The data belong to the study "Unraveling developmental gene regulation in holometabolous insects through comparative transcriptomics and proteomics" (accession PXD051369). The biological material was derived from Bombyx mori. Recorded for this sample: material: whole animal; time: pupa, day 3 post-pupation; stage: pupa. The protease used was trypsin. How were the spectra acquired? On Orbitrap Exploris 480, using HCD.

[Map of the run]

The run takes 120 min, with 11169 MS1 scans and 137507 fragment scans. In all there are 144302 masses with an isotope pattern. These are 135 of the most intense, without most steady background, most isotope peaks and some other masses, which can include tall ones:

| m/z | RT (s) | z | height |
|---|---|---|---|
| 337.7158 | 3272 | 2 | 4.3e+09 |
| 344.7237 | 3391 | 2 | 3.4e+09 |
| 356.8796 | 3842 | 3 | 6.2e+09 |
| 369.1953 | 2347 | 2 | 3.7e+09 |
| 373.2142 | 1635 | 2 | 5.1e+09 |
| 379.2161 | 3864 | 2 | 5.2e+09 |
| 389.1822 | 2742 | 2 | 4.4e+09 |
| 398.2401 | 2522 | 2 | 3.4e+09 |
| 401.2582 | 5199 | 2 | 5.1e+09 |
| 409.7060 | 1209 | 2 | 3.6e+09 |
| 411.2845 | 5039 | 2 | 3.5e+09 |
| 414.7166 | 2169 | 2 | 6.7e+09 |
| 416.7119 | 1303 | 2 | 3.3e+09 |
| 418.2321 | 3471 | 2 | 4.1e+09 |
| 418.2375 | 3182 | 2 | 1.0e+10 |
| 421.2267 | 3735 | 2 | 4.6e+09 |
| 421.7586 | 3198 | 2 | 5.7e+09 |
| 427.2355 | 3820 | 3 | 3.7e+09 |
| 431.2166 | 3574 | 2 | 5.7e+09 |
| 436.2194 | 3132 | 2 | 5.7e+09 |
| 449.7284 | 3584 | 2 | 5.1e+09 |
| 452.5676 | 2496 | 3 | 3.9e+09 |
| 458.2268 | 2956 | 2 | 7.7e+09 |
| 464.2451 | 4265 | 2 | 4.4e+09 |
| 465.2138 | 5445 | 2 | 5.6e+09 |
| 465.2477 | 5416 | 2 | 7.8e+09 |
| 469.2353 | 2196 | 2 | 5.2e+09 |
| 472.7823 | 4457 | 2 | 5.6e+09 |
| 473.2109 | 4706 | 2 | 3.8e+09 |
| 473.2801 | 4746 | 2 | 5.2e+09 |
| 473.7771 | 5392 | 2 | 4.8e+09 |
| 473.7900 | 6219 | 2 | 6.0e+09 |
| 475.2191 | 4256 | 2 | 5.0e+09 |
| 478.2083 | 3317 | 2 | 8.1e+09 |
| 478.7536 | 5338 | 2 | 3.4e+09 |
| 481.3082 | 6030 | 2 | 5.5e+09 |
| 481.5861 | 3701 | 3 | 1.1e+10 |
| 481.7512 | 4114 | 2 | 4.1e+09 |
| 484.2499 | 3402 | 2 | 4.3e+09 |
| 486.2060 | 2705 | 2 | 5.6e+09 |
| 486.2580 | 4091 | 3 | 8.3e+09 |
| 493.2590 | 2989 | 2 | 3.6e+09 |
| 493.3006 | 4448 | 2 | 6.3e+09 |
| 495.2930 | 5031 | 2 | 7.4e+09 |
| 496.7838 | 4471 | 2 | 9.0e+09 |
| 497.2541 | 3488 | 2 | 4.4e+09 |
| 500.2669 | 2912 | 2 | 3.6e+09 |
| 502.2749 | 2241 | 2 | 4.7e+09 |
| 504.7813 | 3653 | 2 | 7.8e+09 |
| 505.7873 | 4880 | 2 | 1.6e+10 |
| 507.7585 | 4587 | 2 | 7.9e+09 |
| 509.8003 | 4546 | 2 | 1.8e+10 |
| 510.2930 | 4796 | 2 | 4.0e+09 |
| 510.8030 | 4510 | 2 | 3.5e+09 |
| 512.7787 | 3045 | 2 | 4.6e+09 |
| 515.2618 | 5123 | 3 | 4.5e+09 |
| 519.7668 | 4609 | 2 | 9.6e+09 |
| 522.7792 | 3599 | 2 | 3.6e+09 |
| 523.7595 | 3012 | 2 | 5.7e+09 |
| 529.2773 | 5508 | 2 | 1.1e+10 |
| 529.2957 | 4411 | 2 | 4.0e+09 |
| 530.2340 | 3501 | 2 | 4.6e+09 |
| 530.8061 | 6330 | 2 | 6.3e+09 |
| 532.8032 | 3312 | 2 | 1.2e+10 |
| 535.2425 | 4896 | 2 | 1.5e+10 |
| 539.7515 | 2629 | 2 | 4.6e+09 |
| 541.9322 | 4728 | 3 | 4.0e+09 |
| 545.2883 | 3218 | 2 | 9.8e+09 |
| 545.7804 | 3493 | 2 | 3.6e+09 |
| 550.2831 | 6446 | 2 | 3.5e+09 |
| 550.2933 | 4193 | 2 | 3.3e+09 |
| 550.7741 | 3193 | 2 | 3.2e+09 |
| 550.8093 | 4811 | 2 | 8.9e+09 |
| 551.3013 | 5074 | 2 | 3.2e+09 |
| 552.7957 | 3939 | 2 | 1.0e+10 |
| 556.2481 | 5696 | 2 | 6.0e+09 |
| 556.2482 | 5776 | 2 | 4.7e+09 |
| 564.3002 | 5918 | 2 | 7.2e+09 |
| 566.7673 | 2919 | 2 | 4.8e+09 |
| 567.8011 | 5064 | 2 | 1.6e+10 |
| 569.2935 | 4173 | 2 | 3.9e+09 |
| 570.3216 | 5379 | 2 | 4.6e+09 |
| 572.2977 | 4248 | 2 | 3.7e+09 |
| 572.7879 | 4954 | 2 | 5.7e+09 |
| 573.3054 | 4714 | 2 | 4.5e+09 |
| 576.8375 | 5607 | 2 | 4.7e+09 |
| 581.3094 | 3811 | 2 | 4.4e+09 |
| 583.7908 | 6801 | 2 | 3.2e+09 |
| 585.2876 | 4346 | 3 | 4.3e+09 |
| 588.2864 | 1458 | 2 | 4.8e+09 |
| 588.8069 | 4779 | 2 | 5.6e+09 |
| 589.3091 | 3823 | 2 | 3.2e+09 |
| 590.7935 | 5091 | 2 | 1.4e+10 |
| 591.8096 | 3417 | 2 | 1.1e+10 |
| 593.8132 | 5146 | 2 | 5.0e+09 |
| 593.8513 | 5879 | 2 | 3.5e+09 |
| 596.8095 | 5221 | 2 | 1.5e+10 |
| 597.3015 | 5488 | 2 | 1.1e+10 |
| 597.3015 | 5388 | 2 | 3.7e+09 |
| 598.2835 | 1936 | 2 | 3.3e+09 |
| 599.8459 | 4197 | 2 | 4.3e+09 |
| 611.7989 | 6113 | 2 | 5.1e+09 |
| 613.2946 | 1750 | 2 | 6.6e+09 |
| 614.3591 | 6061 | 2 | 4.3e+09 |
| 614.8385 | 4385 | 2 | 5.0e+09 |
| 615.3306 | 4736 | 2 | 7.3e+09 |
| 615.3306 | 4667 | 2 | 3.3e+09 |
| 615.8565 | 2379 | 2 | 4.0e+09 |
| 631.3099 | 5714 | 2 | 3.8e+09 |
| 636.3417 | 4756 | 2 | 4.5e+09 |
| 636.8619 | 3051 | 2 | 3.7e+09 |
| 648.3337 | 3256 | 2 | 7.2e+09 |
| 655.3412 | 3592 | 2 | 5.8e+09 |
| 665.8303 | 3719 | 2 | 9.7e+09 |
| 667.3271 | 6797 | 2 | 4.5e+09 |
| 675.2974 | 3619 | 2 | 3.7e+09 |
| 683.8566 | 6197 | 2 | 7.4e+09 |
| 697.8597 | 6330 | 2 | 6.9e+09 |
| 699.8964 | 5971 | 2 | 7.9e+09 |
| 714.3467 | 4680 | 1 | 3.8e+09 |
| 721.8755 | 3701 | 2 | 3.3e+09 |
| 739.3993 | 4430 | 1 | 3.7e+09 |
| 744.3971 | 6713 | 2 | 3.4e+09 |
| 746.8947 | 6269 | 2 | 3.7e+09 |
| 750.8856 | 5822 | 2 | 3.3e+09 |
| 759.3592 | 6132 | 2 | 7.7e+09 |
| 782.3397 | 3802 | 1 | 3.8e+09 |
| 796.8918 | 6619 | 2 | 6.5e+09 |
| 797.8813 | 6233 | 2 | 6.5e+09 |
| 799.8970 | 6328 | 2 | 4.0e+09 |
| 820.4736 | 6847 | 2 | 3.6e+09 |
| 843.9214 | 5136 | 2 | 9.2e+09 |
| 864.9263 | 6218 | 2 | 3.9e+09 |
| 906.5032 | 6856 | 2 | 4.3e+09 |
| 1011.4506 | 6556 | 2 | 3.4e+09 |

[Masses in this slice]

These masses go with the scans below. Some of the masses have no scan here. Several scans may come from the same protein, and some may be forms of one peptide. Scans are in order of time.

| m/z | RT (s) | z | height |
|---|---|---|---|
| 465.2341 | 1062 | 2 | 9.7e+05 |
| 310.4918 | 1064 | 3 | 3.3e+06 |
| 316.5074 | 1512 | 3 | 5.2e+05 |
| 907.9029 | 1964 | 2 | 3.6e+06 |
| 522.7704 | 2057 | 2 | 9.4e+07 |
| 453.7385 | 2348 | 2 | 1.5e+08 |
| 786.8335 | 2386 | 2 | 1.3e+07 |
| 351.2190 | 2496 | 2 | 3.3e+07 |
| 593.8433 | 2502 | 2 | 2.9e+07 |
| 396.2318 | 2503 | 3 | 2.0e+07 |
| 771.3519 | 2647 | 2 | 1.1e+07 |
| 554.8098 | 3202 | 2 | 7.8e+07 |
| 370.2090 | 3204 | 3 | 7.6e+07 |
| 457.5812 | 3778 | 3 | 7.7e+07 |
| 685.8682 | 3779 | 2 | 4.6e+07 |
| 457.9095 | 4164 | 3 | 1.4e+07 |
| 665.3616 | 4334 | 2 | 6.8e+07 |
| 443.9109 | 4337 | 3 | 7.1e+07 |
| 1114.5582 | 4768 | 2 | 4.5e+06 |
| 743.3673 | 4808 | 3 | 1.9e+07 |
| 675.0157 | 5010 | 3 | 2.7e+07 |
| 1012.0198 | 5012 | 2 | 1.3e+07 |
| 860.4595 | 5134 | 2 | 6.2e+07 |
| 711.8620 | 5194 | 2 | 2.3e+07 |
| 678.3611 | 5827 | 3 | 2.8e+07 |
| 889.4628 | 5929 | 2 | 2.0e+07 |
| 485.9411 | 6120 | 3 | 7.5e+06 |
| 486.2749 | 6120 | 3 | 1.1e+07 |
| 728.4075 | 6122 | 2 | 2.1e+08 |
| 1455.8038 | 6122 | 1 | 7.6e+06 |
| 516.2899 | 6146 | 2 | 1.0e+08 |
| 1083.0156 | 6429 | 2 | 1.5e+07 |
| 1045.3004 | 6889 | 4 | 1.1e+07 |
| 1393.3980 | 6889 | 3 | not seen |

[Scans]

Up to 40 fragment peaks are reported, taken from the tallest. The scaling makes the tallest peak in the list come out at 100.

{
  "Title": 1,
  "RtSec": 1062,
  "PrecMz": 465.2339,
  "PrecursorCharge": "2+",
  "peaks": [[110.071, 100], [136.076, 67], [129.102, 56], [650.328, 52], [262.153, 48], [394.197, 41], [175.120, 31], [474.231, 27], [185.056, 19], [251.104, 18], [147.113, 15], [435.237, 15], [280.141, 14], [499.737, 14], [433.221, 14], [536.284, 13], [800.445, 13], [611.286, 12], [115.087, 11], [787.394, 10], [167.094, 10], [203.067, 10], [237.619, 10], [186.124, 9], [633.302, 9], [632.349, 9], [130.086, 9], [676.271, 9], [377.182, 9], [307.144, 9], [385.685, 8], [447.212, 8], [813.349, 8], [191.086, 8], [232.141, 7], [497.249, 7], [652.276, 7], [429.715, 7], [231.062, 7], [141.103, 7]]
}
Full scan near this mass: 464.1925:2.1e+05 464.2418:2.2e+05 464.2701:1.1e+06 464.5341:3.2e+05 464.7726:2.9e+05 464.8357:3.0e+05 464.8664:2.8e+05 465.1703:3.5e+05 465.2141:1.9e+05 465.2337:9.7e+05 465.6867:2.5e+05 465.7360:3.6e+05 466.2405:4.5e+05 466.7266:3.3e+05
Interpretation: AAHNTPYR, 99%
Protein: T-complex protein 1 subunit gamma (101744569, A0A8R1WM51)
Labelled peaks: y1 (175.120), y3 (435.237), y4 (536.284), y5 (650.328), y6 (787.394), y6 2+ (394.197), y7 2+ (429.715), b3 (280.141), y5-NH3 (633.302), y6-NH3 2+ (385.685), a2 (115.087), imm H (110.071), imm Y (136.076)

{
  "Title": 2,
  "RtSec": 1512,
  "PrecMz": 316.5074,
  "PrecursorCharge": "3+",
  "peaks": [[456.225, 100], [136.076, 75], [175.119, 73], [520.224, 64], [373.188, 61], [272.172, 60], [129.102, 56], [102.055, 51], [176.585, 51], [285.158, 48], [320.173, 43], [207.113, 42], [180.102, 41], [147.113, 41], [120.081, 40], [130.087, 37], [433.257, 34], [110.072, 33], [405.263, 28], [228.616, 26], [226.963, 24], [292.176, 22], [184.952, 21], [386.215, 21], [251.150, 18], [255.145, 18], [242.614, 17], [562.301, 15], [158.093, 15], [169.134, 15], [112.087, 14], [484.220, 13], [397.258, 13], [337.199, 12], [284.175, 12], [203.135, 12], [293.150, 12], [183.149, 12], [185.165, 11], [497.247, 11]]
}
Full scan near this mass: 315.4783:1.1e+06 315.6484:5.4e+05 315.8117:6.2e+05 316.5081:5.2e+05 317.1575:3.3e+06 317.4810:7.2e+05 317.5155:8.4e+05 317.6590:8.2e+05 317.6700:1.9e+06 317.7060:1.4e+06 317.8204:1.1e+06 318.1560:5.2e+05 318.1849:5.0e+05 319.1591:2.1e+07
Interpretation: RYIENPR, 99%
Protein: T-complex protein 1 subunit gamma (101744569, A0A8R1WM51)
Labelled peaks: y1 (175.119), y2 (272.172), y3 (386.215), b2 (320.173), b3 (433.257), b4 (562.301), y1-NH3 (158.093), y2-NH3 (255.145), y4-H2O (497.247), a2 (292.176), a3 (405.263), imm E (102.055), imm R-NH3 (112.087), imm Y (136.076)

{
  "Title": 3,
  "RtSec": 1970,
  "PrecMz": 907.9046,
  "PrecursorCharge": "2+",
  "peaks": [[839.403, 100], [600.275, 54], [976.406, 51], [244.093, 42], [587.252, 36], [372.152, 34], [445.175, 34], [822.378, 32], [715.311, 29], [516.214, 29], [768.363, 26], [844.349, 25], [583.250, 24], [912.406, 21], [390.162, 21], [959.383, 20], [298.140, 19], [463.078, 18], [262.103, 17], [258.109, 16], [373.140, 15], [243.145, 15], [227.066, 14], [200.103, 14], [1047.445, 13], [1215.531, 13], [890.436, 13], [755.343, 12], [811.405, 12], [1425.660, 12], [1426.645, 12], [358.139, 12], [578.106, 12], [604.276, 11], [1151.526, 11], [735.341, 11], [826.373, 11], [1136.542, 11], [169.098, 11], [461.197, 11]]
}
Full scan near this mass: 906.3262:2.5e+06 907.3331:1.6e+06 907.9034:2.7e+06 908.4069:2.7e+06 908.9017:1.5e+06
Interpretation: NKNNEPAAPAEM(ox)AAQEN, 99%
Protein: T-complex protein 1 subunit gamma (101744569, A0A8R1WM51)
Labelled peaks: y2 (262.103), y3 (390.162), y4 (461.197), y9 (976.406), y10 (1047.445), y12 (1215.531), b2 (243.145), b5 (600.275), b7 (768.363), b8 (839.403), b11 (1136.542), y2-H2O (244.093), y3-H2O (372.152), y3-NH3 (373.140), y9-CH4SO (912.406), y9-NH3 (959.383), b5-NH3 (583.250), b8-NH3 (822.378), a8 (811.405), internal PA (169.098), internal AQ (200.103), internal QE (258.109), internal EPA (298.140), internal PAEM(ox) (445.175), internal PAEM(ox)A (516.214), internal PAEM(ox)AA (587.252)

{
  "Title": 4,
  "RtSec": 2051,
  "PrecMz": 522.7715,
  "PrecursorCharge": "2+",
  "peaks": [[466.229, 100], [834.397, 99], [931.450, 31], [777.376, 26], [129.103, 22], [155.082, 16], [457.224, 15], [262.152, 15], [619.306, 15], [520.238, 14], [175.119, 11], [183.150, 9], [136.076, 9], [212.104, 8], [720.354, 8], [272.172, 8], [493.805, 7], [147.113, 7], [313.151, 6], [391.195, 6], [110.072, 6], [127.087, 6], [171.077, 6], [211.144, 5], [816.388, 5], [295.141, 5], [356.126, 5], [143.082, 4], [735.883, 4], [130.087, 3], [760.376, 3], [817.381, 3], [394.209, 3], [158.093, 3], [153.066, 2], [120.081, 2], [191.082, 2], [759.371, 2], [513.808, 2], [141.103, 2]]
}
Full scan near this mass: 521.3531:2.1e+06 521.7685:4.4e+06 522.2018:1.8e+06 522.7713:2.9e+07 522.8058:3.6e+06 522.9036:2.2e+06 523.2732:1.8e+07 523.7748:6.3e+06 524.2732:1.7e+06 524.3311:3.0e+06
Interpretation: IPGGTVEESR, 99%
Protein: T-complex protein 1 subunit gamma (101744569, A0A8R1WM51)
Labelled peaks: y1 (175.119), y2 (262.152), y3 (391.195), y4 (520.238), y5 (619.306), y6 (720.354), y7 (777.376), y8 (834.397), y9 (931.450), y9 2+ (466.229), b2 (211.144), y1-NH3 (158.093), y7-H2O (759.371), y8-H2O (816.388), y9-H2O 2+ (457.224), a2 (183.150), internal PG-CO (127.087), internal PG (155.082), internal PGG (212.104), internal PGGT (313.151)

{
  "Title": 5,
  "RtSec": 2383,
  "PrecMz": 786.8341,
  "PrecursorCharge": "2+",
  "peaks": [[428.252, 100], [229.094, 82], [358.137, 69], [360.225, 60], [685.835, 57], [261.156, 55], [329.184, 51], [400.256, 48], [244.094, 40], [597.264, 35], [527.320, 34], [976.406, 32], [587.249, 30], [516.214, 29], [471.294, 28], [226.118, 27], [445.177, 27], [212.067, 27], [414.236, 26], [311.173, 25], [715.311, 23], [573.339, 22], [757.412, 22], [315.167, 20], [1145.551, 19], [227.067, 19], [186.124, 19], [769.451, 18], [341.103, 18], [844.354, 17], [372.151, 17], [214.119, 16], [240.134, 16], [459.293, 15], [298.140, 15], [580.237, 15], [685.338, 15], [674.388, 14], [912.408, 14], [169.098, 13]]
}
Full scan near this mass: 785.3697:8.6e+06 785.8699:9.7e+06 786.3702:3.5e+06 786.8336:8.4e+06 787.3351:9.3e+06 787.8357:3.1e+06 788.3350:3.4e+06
Relative to scan 3, the neutral mass is about 242.14 Da lighter. The peaks in common include that scan's y9. Moved by the same mass: that scan's b5 to 358.137 (b3 here), b8 to 597.264 (b6 here).
Interpretation: NNEPAAPAEM(ox)AAQEN, 60%; alternatively another sequence or form, 40%
Protein: T-complex protein 1 subunit gamma (101744569, A0A8R1WM51), if the peptide is right
Labelled peaks: y9 (976.406), b2 (229.094), b3 (358.137), b6 (597.264), y2-H2O (244.094), y3-H2O (372.151), y9-CH4SO (912.408), b2-NH3 (212.067), b3-NH3 (341.103), b6-NH3 (580.237), internal PAA (240.134), internal EPA (298.140), internal AAPA (311.173), internal PAEM(ox) (445.177), internal PAEM(ox)A (516.214), internal PAEM(ox)AA (587.249)

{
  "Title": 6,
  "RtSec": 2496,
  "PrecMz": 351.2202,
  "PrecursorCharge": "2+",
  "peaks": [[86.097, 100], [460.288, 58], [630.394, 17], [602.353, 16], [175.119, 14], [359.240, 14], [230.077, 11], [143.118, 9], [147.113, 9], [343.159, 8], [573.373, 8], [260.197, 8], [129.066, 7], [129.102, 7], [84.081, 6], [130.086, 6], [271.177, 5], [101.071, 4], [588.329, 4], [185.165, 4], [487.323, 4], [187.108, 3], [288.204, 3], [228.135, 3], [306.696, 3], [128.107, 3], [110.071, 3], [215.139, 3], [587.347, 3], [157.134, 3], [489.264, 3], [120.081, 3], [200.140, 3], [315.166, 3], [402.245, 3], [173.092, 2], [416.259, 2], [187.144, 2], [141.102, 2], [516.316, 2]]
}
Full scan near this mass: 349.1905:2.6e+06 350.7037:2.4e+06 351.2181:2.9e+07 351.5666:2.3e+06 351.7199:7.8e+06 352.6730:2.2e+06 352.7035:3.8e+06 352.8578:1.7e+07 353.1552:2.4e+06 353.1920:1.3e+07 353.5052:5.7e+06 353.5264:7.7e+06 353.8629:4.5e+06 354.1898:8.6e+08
Interpretation: AGITAIR, 98%
Protein: T-complex protein 1 subunit gamma (101744569, A0A8R1WM51)
Labelled peaks: y1 (175.119), y2 (288.204), y3 (359.240), y4 (460.288), y5 (573.373), y6 (630.394), b2 (129.066), y2-NH3 (271.177), y6-H2O 2+ (306.696), a2 (101.071), internal TA (173.092), internal IT-CO (187.144), internal IT (215.139), imm L/I (86.097)

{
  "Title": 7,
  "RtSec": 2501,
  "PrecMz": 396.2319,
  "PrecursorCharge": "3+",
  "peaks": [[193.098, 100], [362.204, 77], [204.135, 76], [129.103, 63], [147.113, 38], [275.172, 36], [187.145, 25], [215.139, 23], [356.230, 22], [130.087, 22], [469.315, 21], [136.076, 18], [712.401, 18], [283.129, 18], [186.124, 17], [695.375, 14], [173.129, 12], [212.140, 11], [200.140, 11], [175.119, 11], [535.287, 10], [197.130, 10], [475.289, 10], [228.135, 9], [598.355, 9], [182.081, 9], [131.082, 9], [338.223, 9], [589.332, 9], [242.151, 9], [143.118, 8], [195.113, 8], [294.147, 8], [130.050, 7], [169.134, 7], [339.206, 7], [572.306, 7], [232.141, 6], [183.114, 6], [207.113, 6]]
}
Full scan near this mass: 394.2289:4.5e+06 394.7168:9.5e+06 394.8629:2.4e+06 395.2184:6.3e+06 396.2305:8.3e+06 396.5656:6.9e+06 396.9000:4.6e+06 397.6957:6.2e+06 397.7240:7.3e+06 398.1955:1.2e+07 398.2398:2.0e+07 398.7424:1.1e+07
Interpretation: KVQLENISAGK, 99%
Protein: T-complex protein 1 subunit gamma (101744569, A0A8R1WM51)
Labelled peaks: y1 (147.113), y2 (204.135), y3 (275.172), y4 (362.204), y5 (475.289), y6 (589.332), b3 (356.230), b4 (469.315), b5 (598.355), b6 (712.401), y1-H2O (129.103), y1-NH3 (130.087), y2-H2O (186.124), y6-NH3 (572.306), b3-H2O (338.223), b3-NH3 (339.206), b6-NH3 (695.375), internal VQ-CO (200.140), internal VQ (228.135), internal QL (242.151)

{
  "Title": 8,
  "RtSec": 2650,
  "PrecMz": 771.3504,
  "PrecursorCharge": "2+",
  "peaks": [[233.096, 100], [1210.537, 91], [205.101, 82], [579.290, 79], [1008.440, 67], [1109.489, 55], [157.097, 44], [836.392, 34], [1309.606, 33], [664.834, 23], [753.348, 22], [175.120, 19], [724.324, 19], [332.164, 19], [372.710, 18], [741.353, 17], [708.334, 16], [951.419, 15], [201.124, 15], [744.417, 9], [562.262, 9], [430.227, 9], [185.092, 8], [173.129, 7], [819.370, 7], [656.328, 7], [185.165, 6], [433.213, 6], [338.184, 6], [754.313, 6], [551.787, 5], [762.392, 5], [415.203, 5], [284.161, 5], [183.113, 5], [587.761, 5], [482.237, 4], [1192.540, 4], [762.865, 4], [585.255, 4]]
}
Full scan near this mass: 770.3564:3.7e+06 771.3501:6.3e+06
Interpretation: TMVTTGDQEPGSYR, 99%
Protein: FERM domain-containing protein (A0A8R2M5C9)
Labelled peaks: y1 (175.120), y2 (338.184), y4 (482.237), y5 (579.290), y6 (708.334), y7 (836.392), y8 (951.419), y9 (1008.440), y10 (1109.489), y11 (1210.537), y12 (1309.606), b2 (233.096), b3 (332.164), b4 (433.213), y5-NH3 (562.262), y7-NH3 (819.370), b4-H2O (415.203), a2 (205.101), internal VT-CO (173.129), internal VT-H2O (183.113), internal VT (201.124)

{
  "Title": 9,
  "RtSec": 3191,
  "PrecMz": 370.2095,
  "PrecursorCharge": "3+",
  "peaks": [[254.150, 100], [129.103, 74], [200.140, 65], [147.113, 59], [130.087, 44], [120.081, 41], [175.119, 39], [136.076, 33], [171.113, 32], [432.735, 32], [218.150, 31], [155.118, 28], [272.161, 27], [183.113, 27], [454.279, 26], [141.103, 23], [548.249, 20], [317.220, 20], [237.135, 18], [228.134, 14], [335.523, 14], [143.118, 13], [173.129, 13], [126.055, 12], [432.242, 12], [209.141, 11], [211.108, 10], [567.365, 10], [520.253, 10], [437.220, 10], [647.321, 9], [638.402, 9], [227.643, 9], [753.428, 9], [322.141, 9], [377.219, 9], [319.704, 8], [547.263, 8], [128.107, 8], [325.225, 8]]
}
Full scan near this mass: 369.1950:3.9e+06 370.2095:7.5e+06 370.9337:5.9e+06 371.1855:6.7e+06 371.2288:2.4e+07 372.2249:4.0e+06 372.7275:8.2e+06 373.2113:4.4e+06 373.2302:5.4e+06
Interpretation: NLQDALHVAK, 99%
Protein: T-complex protein 1 subunit gamma (101744569, A0A8R1WM51)
Labelled peaks: y1 (147.113), y2 (218.150), y3 (317.220), y4 (454.279), y4 2+ (227.643), y5 (567.365), y6 (638.402), y6 2+ (319.704), y7 (753.428), y7 2+ (377.219), b2 (228.134), y1-H2O (129.103), y1-NH3 (130.087), y8-H2O 2+ (432.242), y8-NH3 2+ (432.735), b2-NH3 (211.108), a2 (200.140)

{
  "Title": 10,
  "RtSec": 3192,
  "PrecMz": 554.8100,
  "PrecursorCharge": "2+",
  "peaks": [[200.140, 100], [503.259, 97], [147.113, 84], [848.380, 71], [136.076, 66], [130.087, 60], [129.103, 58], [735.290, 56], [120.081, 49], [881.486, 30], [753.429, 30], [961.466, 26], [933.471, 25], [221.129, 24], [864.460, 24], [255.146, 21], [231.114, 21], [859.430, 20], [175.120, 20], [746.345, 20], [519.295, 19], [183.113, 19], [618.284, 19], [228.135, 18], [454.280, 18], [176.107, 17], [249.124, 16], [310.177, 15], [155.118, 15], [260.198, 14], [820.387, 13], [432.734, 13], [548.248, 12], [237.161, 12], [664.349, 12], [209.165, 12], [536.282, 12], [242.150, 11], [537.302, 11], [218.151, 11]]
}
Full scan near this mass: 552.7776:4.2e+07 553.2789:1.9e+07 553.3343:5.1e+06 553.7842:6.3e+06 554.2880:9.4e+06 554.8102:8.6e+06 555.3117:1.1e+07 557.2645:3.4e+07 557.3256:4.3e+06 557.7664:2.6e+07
Same neutral mass as scan 9, at another charge and at about the same time. Recurring here: that scan's b2, y1, y2, y4 and y7.
Interpretation: NLQDALHVAK, 99%
Protein: T-complex protein 1 subunit gamma (101744569, A0A8R1WM51)
Labelled peaks: y1 (147.113), y2 (218.151), y4 (454.280), y7 (753.429), y8 (881.486), b2 (228.135), y1-H2O (129.103), y1-NH3 (130.087), y8-NH3 (864.460), y8-NH3 2+ (432.734), a2 (200.140)

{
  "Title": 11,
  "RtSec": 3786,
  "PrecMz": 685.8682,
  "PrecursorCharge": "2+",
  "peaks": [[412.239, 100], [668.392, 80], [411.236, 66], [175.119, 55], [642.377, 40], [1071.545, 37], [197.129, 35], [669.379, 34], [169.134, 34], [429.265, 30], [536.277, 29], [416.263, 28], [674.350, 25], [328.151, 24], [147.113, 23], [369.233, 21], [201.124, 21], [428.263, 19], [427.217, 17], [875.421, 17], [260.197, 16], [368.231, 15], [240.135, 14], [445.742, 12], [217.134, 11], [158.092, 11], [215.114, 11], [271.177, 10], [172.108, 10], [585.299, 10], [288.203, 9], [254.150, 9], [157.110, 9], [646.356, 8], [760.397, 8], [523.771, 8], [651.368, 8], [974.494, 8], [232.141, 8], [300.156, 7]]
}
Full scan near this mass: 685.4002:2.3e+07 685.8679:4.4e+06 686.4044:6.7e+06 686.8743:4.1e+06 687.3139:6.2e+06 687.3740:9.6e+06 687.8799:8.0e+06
Interpretation: ISVPVDLNDRDK, 99%
Protein: T-complex protein 1 subunit gamma (101744569, A0A8R1WM51)
Labelled peaks: y1 (147.113), y6 (760.397), y7 (875.421), y8 (974.494), y9 (1071.545), y9 2+ (536.277), b2 (201.124)

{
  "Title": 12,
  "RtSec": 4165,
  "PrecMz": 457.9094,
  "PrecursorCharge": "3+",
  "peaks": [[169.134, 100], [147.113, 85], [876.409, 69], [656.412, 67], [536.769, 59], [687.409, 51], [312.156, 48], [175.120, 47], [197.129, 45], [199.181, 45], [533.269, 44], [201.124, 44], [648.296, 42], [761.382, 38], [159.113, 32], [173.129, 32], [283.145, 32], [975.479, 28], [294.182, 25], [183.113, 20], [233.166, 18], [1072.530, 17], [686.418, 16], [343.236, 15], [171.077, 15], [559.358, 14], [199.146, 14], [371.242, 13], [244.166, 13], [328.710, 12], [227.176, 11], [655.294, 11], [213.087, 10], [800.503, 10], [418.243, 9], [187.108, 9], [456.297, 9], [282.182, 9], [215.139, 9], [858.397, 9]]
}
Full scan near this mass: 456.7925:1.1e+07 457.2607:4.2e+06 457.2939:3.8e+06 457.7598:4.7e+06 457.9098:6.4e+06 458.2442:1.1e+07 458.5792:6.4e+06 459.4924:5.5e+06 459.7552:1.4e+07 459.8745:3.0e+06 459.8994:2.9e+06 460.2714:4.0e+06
Relative to scan 11, this peptide measures about 0.98 Da heavier. Shared peaks include that scan's b2 and y1. Shifted by that mass, divided by the ion's charge: scan 11's y6 to 761.382, y7 to 876.409, y8 to 975.479, y9 to 1072.530, y9 2+ to 536.769.
Interpretation: ISVPVDLN(deam)DRDK, 99%
Protein: T-complex protein 1 subunit gamma (101744569, A0A8R1WM51)
Labelled peaks: y1 (147.113), y3 (418.243), y4 (533.269), y5 (648.296), y6 (761.382), y7 (876.409), y8 (975.479), y9 (1072.530), y9 2+ (536.769), b2 (201.124), y7-H2O (858.397), b2-H2O (183.113), b3-H2O (282.182), a2 (173.129), internal SV-CO (159.113), internal VP-CO (169.134), internal SV (187.108), internal VP (197.129), internal PVD (312.156), internal PVDLN(deam)D (655.294)

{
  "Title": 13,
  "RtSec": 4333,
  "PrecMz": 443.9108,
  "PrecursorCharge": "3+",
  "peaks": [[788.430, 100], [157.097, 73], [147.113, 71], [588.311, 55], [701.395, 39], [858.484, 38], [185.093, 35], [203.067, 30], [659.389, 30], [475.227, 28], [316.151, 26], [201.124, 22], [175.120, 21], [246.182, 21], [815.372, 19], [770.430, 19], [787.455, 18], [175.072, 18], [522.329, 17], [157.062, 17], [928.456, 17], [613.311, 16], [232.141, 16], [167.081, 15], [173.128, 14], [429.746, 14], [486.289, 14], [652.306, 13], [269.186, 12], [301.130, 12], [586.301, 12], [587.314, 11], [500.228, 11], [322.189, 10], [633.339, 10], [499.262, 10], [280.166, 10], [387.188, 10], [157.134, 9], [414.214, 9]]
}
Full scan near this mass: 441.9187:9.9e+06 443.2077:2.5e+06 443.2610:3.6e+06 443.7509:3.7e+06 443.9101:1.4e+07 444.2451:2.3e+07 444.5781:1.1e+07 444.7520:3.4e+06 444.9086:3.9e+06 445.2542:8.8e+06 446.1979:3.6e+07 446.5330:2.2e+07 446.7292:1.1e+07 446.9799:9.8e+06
Interpretation: GVSDLAQHYLVK, 99%
Protein: T-complex protein 1 subunit gamma (101744569, A0A8R1WM51)
Labelled peaks: y1 (147.113), y2 (246.182), y4 (522.329), y5 (659.389), y6 (787.455), y7 (858.484), y7 2+ (429.746), y8 2+ (486.289), y10 2+ (587.314), b2 (157.097), internal SDL (316.151), internal SDLA (387.188), internal HYL (414.214), internal AQHY (500.228)

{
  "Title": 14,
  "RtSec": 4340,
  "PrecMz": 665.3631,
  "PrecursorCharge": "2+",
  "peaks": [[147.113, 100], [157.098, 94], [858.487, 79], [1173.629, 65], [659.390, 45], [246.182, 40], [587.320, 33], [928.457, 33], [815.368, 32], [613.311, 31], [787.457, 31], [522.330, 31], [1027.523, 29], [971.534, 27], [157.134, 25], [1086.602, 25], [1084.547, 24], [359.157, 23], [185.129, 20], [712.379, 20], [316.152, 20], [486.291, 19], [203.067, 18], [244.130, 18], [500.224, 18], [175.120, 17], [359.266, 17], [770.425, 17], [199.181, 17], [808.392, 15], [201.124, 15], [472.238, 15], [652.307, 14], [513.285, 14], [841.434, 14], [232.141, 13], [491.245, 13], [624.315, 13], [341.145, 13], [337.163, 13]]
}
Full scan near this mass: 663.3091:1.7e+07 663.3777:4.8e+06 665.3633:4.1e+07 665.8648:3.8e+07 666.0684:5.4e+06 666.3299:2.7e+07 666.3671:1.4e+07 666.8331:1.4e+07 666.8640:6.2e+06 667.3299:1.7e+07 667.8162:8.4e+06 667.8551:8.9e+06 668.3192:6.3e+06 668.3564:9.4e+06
The same neutral mass as scan 13, at another charge and at about the same time. Shared peaks include scan 13's b2, y1, y2, y4, y5, y7, y8 2+ and y10 2+.
Interpretation: GVSDLAQHYLVK, 99%
Protein: T-complex protein 1 subunit gamma (101744569, A0A8R1WM51)
Labelled peaks: y1 (147.113), y2 (246.182), y3 (359.266), y4 (522.330), y5 (659.390), y7 (858.487), y8 2+ (486.291), y9 (1086.602), y10 (1173.629), y10 2+ (587.320), b2 (157.098), b3 (244.130), b4 (359.157), b5 (472.238), b8 (808.392), b10 (1084.547), y6-NH3 (770.425), b4-H2O (341.145), internal LA-CO (157.134), internal LA (185.129), internal SD (203.067), internal SDL (316.152), internal AQH (337.163), internal AQHY (500.224), internal HYLV (513.285)

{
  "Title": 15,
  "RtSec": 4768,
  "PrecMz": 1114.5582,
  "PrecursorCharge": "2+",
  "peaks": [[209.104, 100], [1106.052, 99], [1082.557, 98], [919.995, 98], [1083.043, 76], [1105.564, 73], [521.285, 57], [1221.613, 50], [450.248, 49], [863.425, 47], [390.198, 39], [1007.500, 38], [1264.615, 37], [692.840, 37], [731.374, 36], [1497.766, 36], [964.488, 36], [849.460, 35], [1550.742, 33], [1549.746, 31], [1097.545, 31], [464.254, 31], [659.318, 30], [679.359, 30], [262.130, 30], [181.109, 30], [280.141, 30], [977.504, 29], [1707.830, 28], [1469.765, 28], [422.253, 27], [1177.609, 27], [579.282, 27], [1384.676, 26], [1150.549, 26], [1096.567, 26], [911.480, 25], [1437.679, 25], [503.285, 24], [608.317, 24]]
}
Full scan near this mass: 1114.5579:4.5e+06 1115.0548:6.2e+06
Interpretation: HAAGLASAGIDGETGEIVDM(ox)AVK, 90%
Protein: T-complex protein 1 subunit gamma (101744569, A0A8R1WM51)
Labelled peaks: y4 (464.254), y5 (579.282), y9 (977.504), y12 (1264.615), y15 (1549.746), y17 (1707.830), b2 (209.104), b3 (280.141), b5 (450.248), b6 (521.285), b7 (608.317), b8 (679.359), b10 (849.460), b11 (964.488), b13 (1150.549), b17 (1550.742), b3-H2O (262.130), a2 (181.109), a5 (422.253), precursor-CH4SO 2+ (1082.557)

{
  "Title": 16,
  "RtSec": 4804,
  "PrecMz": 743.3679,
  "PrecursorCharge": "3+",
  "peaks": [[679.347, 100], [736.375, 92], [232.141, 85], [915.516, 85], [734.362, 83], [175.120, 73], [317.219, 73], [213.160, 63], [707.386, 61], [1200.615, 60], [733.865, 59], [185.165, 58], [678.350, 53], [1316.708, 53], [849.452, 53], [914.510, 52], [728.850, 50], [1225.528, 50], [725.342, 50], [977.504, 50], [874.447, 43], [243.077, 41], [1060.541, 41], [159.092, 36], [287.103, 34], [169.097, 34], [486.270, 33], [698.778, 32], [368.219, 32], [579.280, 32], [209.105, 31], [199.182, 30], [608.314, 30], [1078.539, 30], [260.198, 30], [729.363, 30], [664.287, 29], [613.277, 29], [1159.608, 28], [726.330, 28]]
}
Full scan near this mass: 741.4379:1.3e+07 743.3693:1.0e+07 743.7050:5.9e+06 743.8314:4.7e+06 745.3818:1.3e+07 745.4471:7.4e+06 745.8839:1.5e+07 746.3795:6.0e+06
Same neutral mass as scan 15, at another charge. Shared peaks include scan 15's b2, b7, b8, b10, y5 and y9.
Interpretation: HAAGLASAGIDGETGEIVDM(ox)AVK, 90%
Protein: T-complex protein 1 subunit gamma (101744569, A0A8R1WM51)
Labelled peaks: y3 (317.219), y5 (579.280), y6 (678.350), y9 (977.504), y10 (1078.539), b2 (209.105), b7 (608.314), b8 (679.347), b9 (736.375), b10 (849.452), y10-H2O (1060.541), y12-CH4SO (1200.615)

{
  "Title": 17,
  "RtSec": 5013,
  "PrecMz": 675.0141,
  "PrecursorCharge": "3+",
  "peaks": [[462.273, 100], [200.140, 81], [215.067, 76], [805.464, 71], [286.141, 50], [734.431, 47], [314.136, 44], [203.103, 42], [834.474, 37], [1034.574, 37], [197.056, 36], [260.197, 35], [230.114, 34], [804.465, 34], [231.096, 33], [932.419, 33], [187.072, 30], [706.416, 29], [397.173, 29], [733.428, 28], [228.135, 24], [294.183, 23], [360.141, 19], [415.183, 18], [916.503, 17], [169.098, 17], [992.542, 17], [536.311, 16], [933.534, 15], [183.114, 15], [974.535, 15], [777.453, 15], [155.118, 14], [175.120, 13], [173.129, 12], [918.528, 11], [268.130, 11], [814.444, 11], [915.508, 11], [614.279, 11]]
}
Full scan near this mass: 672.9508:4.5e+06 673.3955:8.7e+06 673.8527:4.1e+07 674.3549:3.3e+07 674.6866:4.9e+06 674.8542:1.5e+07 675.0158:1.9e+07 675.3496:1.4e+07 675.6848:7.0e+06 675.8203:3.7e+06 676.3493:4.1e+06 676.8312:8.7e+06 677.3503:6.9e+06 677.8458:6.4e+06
Interpretation: TEELKESDVGTGAGLFEIK, 99%
Protein: T-complex protein 1 subunit gamma (101744569, A0A8R1WM51)
Labelled peaks: y2 (260.197), y4 (536.311), y6 (706.416), y7 (777.453), y8 (834.474), y10 (992.542), b2 (231.096), b3 (360.141), b8 (932.419), y10-H2O (974.535), a2 (203.103), internal TGA (230.114)

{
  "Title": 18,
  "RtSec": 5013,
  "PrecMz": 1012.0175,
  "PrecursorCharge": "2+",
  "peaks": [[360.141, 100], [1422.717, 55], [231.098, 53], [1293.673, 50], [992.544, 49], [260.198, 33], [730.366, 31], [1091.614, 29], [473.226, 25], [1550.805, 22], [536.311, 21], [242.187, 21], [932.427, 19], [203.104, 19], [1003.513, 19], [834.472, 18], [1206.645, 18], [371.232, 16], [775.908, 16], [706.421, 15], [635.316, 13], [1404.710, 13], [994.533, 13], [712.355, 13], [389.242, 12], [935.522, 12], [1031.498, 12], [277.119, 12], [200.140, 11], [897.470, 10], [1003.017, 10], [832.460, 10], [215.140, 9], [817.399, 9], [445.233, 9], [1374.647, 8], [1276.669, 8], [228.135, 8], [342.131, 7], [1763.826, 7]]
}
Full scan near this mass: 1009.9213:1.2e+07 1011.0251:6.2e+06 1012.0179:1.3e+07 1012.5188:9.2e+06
Same neutral mass as scan 17, at another charge and at about the same time. Recurring here: that scan's b2, b3, b8, y2, y4, y6, y8 and y10.
Interpretation: TEELKESDVGTGAGLFEIK, 99%
Protein: T-complex protein 1 subunit gamma (101744569, A0A8R1WM51)
Labelled peaks: y2 (260.198), y3 (389.242), y4 (536.311), y6 (706.421), y8 (834.472), y9 (935.522), y10 (992.544), y11 (1091.614), y12 (1206.645), y13 (1293.673), y14 (1422.717), y15 (1550.805), y15 2+ (775.908), y16 2+ (832.460), b2 (231.098), b3 (360.141), b4 (473.226), b6 (730.366), b7 (817.399), b8 (932.427), b9 (1031.498), b14 (1374.647), b17 (1763.826), y2-H2O (242.187), y3-H2O (371.232), y14-H2O (1404.710), b3-H2O (342.131), b6-H2O (712.355), a2 (203.104), a4 (445.233), precursor-H2O 2+ (1003.017), precursor-NH3 2+ (1003.513), internal FE (277.119)

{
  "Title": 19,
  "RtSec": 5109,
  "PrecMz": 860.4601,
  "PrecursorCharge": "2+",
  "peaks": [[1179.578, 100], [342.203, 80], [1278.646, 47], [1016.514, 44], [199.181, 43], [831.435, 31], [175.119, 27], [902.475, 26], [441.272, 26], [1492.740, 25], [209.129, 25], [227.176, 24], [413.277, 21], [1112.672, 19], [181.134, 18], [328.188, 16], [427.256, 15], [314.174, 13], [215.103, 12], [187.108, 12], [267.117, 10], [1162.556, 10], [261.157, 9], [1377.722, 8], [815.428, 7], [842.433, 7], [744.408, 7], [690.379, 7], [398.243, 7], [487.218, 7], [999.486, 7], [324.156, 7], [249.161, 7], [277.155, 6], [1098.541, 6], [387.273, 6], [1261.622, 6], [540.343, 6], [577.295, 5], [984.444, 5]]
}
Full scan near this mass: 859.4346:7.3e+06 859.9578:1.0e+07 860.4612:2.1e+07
Interpretation: MYGQQPILVLSQNTK, 60%; alternatively another sequence or form, 40%
Protein: T-complex protein 1 subunit gamma (101744569, A0A8R1WM51), if the peptide is right
Labelled peaks: y5 (577.295), y6 (690.379), y10 (1112.672), a2 (267.117)

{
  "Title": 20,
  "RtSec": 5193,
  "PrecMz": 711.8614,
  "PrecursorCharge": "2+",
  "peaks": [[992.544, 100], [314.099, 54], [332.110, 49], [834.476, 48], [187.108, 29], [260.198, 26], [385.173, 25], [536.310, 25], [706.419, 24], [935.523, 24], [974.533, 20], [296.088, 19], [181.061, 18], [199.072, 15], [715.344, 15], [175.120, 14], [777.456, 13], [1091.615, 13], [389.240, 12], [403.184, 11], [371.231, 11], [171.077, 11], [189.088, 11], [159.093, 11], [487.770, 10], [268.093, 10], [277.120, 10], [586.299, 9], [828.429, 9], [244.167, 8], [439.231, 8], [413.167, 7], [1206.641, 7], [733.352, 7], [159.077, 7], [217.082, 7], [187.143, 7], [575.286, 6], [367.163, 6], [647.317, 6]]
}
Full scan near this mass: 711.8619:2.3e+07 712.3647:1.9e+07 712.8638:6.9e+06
Compared with scan 18, this peptide measures about 600.31 Da lighter. The peaks in common include that scan's y3, y4, y6, y8, y9, y10, y11 and y12. Moved by the same mass: that scan's b7 to 217.082 (b2 here), b8 to 332.110 (b3 here).
Interpretation: ESDVGTGAGLFEIK, 99%
Protein: T-complex protein 1 subunit gamma (101744569, A0A8R1WM51)
Labelled peaks: y2 (260.198), y3 (389.240), y4 (536.310), y6 (706.419), y7 (777.456), y8 (834.476), y9 (935.523), y10 (992.544), y11 (1091.615), y12 (1206.641), b2 (217.082), b3 (332.110), y3-H2O (371.231), y10-H2O (974.533), y10-H2O 2+ (487.770), b2-H2O (199.072), b3-H2O (314.099), b4-H2O (413.167), a2 (189.088), internal GT (159.077), internal FE (277.120)

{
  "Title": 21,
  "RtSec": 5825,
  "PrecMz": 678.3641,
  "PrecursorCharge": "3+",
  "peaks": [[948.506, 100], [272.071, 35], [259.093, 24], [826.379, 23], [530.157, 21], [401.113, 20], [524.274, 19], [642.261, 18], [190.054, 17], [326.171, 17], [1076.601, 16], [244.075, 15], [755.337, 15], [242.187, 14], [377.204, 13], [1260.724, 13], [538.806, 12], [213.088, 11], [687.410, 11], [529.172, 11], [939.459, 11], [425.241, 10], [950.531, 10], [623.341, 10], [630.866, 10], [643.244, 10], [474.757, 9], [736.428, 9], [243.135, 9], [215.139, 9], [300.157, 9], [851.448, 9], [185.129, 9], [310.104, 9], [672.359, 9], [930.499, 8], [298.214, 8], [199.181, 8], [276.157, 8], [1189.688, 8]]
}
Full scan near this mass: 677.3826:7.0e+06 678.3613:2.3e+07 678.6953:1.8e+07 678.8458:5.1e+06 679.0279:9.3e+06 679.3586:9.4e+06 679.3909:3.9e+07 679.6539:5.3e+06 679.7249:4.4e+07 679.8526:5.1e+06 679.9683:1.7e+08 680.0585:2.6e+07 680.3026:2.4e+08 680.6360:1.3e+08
Interpretation: QC(cam)EEIIALKPDIVFTEK, 90%
Protein: T-complex protein 1 subunit gamma (101744569, A0A8R1WM51)
Labelled peaks: y2 (276.157), y3 (377.204), y4 (524.274), y5 (623.341), y6 (736.428), y7 (851.448), y8 (948.506), y8 2+ (474.757), y9 (1076.601), y9 2+ (538.806), y10 (1189.688), y11 (1260.724), y11 2+ (630.866), y12 2+ (687.410), y8-H2O (930.499), b2-NH3 (272.071), b3-NH3 (401.113), b4-H2O (529.172), b4-NH3 (530.157), b5-H2O (642.261), b5-NH3 (643.244), b6-H2O (755.337), b7-H2O (826.379), b8-H2O (939.459), precursor-H2O 3+ (672.359), internal IA (185.129), internal PD (213.088), internal EI-CO (215.139), internal LK (242.187), internal EI (243.135), internal EE (259.093), internal IIA (298.214), internal PDI (326.171), internal PDIV (425.241)

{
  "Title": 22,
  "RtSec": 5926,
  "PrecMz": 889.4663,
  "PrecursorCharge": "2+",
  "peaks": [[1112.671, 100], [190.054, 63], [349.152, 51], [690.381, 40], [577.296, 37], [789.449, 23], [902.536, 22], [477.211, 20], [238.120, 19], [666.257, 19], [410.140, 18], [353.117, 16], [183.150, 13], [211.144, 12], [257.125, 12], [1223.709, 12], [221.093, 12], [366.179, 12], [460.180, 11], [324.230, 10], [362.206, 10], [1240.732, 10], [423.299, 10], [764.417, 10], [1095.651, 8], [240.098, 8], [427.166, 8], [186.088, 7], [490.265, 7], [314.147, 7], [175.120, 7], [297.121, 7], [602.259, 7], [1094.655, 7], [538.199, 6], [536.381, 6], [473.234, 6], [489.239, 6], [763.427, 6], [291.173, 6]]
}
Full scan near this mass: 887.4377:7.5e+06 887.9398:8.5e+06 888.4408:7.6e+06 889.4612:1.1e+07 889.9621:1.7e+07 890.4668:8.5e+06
Interpretation: (ac)-M(ox)YGQQPILVLSQNTK, 99%
Protein: T-complex protein 1 subunit gamma (101744569, A0A8R1WM51)
Labelled peaks: y3 (362.206), y4 (490.265), y5 (577.296), y6 (690.381), y7 (789.449), y8 (902.536), y10 (1112.671), y11 (1240.732), b1 (190.054), b2 (353.117), b3 (410.140), b4 (538.199), b5 (666.257), y4-NH3 (473.234), y10-H2O (1094.655), y10-NH3 (1095.651), y11-NH3 (1223.709), b5-CH4SO (602.259), internal PI-CO (183.150), internal GQ (186.088), internal PI (211.144), internal YG (221.093), internal QQ (257.125), internal GQQ (314.147), internal PIL (324.230), internal YGQ (349.152), internal PILV (423.299), internal YGQQ (477.211), internal PILVL (536.381)

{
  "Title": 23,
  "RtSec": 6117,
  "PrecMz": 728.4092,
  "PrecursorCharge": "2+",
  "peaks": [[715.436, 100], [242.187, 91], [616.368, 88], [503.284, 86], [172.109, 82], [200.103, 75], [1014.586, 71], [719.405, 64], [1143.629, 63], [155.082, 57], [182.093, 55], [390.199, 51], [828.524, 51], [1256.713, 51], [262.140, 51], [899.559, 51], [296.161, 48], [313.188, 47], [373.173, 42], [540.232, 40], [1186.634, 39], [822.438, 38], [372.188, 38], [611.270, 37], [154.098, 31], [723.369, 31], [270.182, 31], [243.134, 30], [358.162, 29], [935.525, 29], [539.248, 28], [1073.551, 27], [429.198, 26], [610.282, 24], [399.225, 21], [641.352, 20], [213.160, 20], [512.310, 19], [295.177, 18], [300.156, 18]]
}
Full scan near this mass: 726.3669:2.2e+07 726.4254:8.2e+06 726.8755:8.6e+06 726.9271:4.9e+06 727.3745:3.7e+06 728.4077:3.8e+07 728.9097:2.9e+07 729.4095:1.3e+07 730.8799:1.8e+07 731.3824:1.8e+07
Interpretation: QALEDAIVLLQDK, 99%
Protein: T-complex protein 1 subunit gamma (101744569, A0A8R1WM51)
Labelled peaks: y2 (262.140), y3 (390.199), y4 (503.284), y5 (616.368), y6 (715.436), y7 (828.524), y8 (899.559), y9 (1014.586), y10 (1143.629), y11 (1256.713), b2 (200.103), b3 (313.188), y3-H2O (372.188), y3-NH3 (373.173), b2-H2O (182.093), b3-H2O (295.177), b3-NH3 (296.161), b5-H2O (539.248), b5-NH3 (540.232), b6-H2O (610.282), b6-NH3 (611.270), b7-H2O (723.369), b8-H2O (822.438), b9-H2O (935.525), a2 (172.109), precursor-H2O 2+ (719.405), internal IV (213.160), internal LE (243.134), internal DAI (300.156), internal LED (358.162), internal DAIV (399.225), internal ALED (429.198)

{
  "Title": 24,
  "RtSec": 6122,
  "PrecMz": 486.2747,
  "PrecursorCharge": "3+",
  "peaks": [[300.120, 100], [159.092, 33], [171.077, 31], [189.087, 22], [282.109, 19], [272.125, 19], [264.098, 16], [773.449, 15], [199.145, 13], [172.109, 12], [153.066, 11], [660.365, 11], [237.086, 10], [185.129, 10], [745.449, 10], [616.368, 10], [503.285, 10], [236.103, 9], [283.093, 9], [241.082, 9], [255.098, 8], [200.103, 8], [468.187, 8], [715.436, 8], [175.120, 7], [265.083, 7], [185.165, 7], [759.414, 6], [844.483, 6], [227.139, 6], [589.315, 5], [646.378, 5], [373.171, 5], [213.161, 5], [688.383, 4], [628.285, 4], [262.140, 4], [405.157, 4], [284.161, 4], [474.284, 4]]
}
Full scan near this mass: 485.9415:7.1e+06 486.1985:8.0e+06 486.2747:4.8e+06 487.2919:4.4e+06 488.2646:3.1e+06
Interpretation: QALEDAIVLLQDK as its M+1 isotope, 90%
Protein: T-complex protein 1 subunit gamma (101744569, A0A8R1WM51)
Labelled peaks: y2 (262.140), y4 (503.285), y5 (616.368), y6 (715.436), b2 (200.103), y3-NH3 (373.171), a2 (172.109)

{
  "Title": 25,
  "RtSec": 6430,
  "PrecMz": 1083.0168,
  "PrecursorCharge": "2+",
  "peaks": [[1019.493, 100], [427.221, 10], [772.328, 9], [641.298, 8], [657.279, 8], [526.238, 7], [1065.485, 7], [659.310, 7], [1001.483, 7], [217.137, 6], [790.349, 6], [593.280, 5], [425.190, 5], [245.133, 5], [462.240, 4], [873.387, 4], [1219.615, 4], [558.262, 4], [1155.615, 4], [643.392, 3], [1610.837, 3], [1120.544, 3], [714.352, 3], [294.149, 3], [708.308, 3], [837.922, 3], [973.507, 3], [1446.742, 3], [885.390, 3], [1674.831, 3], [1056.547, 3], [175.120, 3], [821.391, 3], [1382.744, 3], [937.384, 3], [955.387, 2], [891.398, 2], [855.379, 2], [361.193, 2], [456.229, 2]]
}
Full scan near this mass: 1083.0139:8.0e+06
Interpretation: MLMDPMGGIVM(ox)TNDGNAILR, 90%
Protein: T-complex protein 1 subunit gamma (101744569, A0A8R1WM51)
Labelled peaks: y1 (175.120), y6 (643.392), y9 (973.507), y10 (1120.544), y11 (1219.615), y14 (1446.742), y16 (1674.831), y16 2+ (837.922), b2 (245.133), y10-CH4SO (1056.547), y11-CH4SO (1155.615), y14-CH4SO (1382.744), y16-CH4SO (1610.837), a2 (217.137)

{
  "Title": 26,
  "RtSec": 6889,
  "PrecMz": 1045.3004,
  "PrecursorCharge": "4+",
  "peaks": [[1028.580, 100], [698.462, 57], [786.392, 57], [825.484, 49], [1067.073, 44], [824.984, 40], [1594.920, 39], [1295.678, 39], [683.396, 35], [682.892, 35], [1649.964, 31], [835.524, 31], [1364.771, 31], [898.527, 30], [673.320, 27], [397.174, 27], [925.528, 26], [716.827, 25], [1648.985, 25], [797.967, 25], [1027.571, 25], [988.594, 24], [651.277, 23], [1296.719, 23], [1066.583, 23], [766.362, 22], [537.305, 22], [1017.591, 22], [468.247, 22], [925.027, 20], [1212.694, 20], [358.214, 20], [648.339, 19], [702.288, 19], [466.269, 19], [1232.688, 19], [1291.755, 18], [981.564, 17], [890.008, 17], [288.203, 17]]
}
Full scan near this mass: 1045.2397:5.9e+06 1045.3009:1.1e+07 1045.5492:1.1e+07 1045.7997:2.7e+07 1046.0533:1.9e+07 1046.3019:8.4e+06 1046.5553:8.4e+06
Interpretation: TQDEEVGDGTTSVIVLAGEMLAIAEPFLTQNIHPTVIIR, 60%; alternatively another sequence or form, 40%
Protein: T-complex protein 1 subunit gamma (101744569, A0A8R1WM51), if the peptide is right
Labelled peaks: y2 (288.203), y6 (698.462), y7 (835.524), y11 (1291.755), y14 (1648.985), y14 2+ (824.984), y16 2+ (925.027), y17 2+ (981.564), b6 (702.288), y25-H2O 2+ (1364.771), internal PFL (358.214), y14 2+ iso1 (825.484), y16 2+ iso1 (925.528)

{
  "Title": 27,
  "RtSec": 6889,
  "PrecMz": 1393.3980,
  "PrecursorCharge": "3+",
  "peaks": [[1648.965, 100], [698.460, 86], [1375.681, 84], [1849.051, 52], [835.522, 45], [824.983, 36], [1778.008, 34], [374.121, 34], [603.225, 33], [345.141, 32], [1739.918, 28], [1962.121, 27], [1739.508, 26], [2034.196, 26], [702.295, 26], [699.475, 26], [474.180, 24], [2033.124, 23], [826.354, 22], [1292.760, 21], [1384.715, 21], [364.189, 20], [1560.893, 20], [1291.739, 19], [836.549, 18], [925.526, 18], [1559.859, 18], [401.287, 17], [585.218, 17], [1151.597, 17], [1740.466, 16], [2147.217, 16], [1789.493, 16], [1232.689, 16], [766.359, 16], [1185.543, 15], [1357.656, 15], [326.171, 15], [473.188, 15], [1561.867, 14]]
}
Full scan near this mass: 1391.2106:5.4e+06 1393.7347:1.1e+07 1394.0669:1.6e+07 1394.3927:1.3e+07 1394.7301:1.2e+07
Interpretation: TQDEEVGDGTTSVIVLAGEMLAIAEPFLTQNIHPTVIIR, 90%
Protein: T-complex protein 1 subunit gamma (101744569, A0A8R1WM51)
Labelled peaks: y3 (401.287), y6 (698.460), y7 (835.522), y11 (1291.739), y14 (1648.965), y14 2+ (824.983), y15 (1778.008), y16 (1849.051), y17 (1962.121), y18 (2033.124), b3 (345.141), b4 (474.180), b5 (603.225), b6 (702.295), b5-H2O (585.218), internal DEE (374.121), internal DEEV (473.188)

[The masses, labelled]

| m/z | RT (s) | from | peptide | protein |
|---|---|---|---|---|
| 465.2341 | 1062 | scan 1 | AAHNTPYR | T-complex protein 1 subunit gamma (A0A8R1WM51) |
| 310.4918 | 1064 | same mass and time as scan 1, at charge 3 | AAHNTPYR | T-complex protein 1 subunit gamma (A0A8R1WM51) |
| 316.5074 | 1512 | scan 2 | RYIENPR | T-complex protein 1 subunit gamma (A0A8R1WM51) |
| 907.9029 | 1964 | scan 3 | NKNNEPAAPAEM(ox)AAQEN | T-complex protein 1 subunit gamma (A0A8R1WM51) |
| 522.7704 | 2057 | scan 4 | IPGGTVEESR | T-complex protein 1 subunit gamma (A0A8R1WM51) |
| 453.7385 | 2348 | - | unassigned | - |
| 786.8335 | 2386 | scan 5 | NNEPAAPAEM(ox)AAQEN (uncertain) | T-complex protein 1 subunit gamma (A0A8R1WM51), if the peptide is right |
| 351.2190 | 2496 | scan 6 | AGITAIR | T-complex protein 1 subunit gamma (A0A8R1WM51) |
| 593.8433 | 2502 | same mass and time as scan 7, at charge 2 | KVQLENISAGK | T-complex protein 1 subunit gamma (A0A8R1WM51) |
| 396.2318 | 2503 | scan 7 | KVQLENISAGK | T-complex protein 1 subunit gamma (A0A8R1WM51) |
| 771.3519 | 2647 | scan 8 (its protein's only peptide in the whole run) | TMVTTGDQEPGSYR | FERM domain-containing protein (A0A8R2M5C9) (rests on one peptide) |
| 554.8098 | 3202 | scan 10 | NLQDALHVAK | T-complex protein 1 subunit gamma (A0A8R1WM51) |
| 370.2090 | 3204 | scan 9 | NLQDALHVAK | T-complex protein 1 subunit gamma (A0A8R1WM51) |
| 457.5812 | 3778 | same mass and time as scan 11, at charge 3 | ISVPVDLNDRDK | T-complex protein 1 subunit gamma (A0A8R1WM51) |
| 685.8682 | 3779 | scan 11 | ISVPVDLNDRDK | T-complex protein 1 subunit gamma (A0A8R1WM51) |
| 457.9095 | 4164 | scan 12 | ISVPVDLN(deam)DRDK | T-complex protein 1 subunit gamma (A0A8R1WM51) |
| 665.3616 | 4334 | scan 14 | GVSDLAQHYLVK | T-complex protein 1 subunit gamma (A0A8R1WM51) |
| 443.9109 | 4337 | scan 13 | GVSDLAQHYLVK | T-complex protein 1 subunit gamma (A0A8R1WM51) |
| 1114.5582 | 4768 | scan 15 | HAAGLASAGIDGETGEIVDM(ox)AVK | T-complex protein 1 subunit gamma (A0A8R1WM51) |
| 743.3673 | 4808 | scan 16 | HAAGLASAGIDGETGEIVDM(ox)AVK | T-complex protein 1 subunit gamma (A0A8R1WM51) |
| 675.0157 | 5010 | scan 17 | TEELKESDVGTGAGLFEIK | T-complex protein 1 subunit gamma (A0A8R1WM51) |
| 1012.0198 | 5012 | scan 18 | TEELKESDVGTGAGLFEIK | T-complex protein 1 subunit gamma (A0A8R1WM51) |
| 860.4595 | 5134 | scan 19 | MYGQQPILVLSQNTK (uncertain) | T-complex protein 1 subunit gamma (A0A8R1WM51), if the peptide is right |
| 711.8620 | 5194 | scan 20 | ESDVGTGAGLFEIK | T-complex protein 1 subunit gamma (A0A8R1WM51) |
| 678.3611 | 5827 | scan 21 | QC(cam)EEIIALKPDIVFTEK | T-complex protein 1 subunit gamma (A0A8R1WM51) |
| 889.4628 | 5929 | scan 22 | (ac)-M(ox)YGQQPILVLSQNTK | T-complex protein 1 subunit gamma (A0A8R1WM51) |
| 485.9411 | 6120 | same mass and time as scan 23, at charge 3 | QALEDAIVLLQDK | T-complex protein 1 subunit gamma (A0A8R1WM51) |
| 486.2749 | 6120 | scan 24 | QALEDAIVLLQDK as its M+1 isotope | T-complex protein 1 subunit gamma (A0A8R1WM51) |
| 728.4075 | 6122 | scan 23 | QALEDAIVLLQDK | T-complex protein 1 subunit gamma (A0A8R1WM51) |
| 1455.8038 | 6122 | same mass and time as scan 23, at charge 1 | QALEDAIVLLQDK | T-complex protein 1 subunit gamma (A0A8R1WM51) |
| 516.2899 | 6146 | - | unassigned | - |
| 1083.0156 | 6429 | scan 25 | MLMDPMGGIVM(ox)TNDGNAILR | T-complex protein 1 subunit gamma (A0A8R1WM51) |
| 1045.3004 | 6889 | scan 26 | TQDEEVGDGTTSVIVLAGEMLAIAEPFLTQNIHPTVIIR (uncertain) | T-complex protein 1 subunit gamma (A0A8R1WM51), if the peptide is right |
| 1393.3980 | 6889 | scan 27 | TQDEEVGDGTTSVIVLAGEMLAIAEPFLTQNIHPTVIIR | T-complex protein 1 subunit gamma (A0A8R1WM51) |

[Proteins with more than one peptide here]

- Scans 1, 2, 3, 4, 6, 7, 9, 10, 11, 12, 13, 14, 15, 16, 17, 18, 20, 21, 22, 23, 24, 25 and 27: 17 peptides of T-complex protein 1 subunit gamma (101744569, A0A8R1WM51). These scans cover residues 1-15, 21-31, 49-68, 86-124, 128-152, 205-214, 232-238, 279-314, 336-354, 391-400, 427-434, 466-488 and 524-540 of its 540 residues. Scans 5, 19 and 26 may belong here too.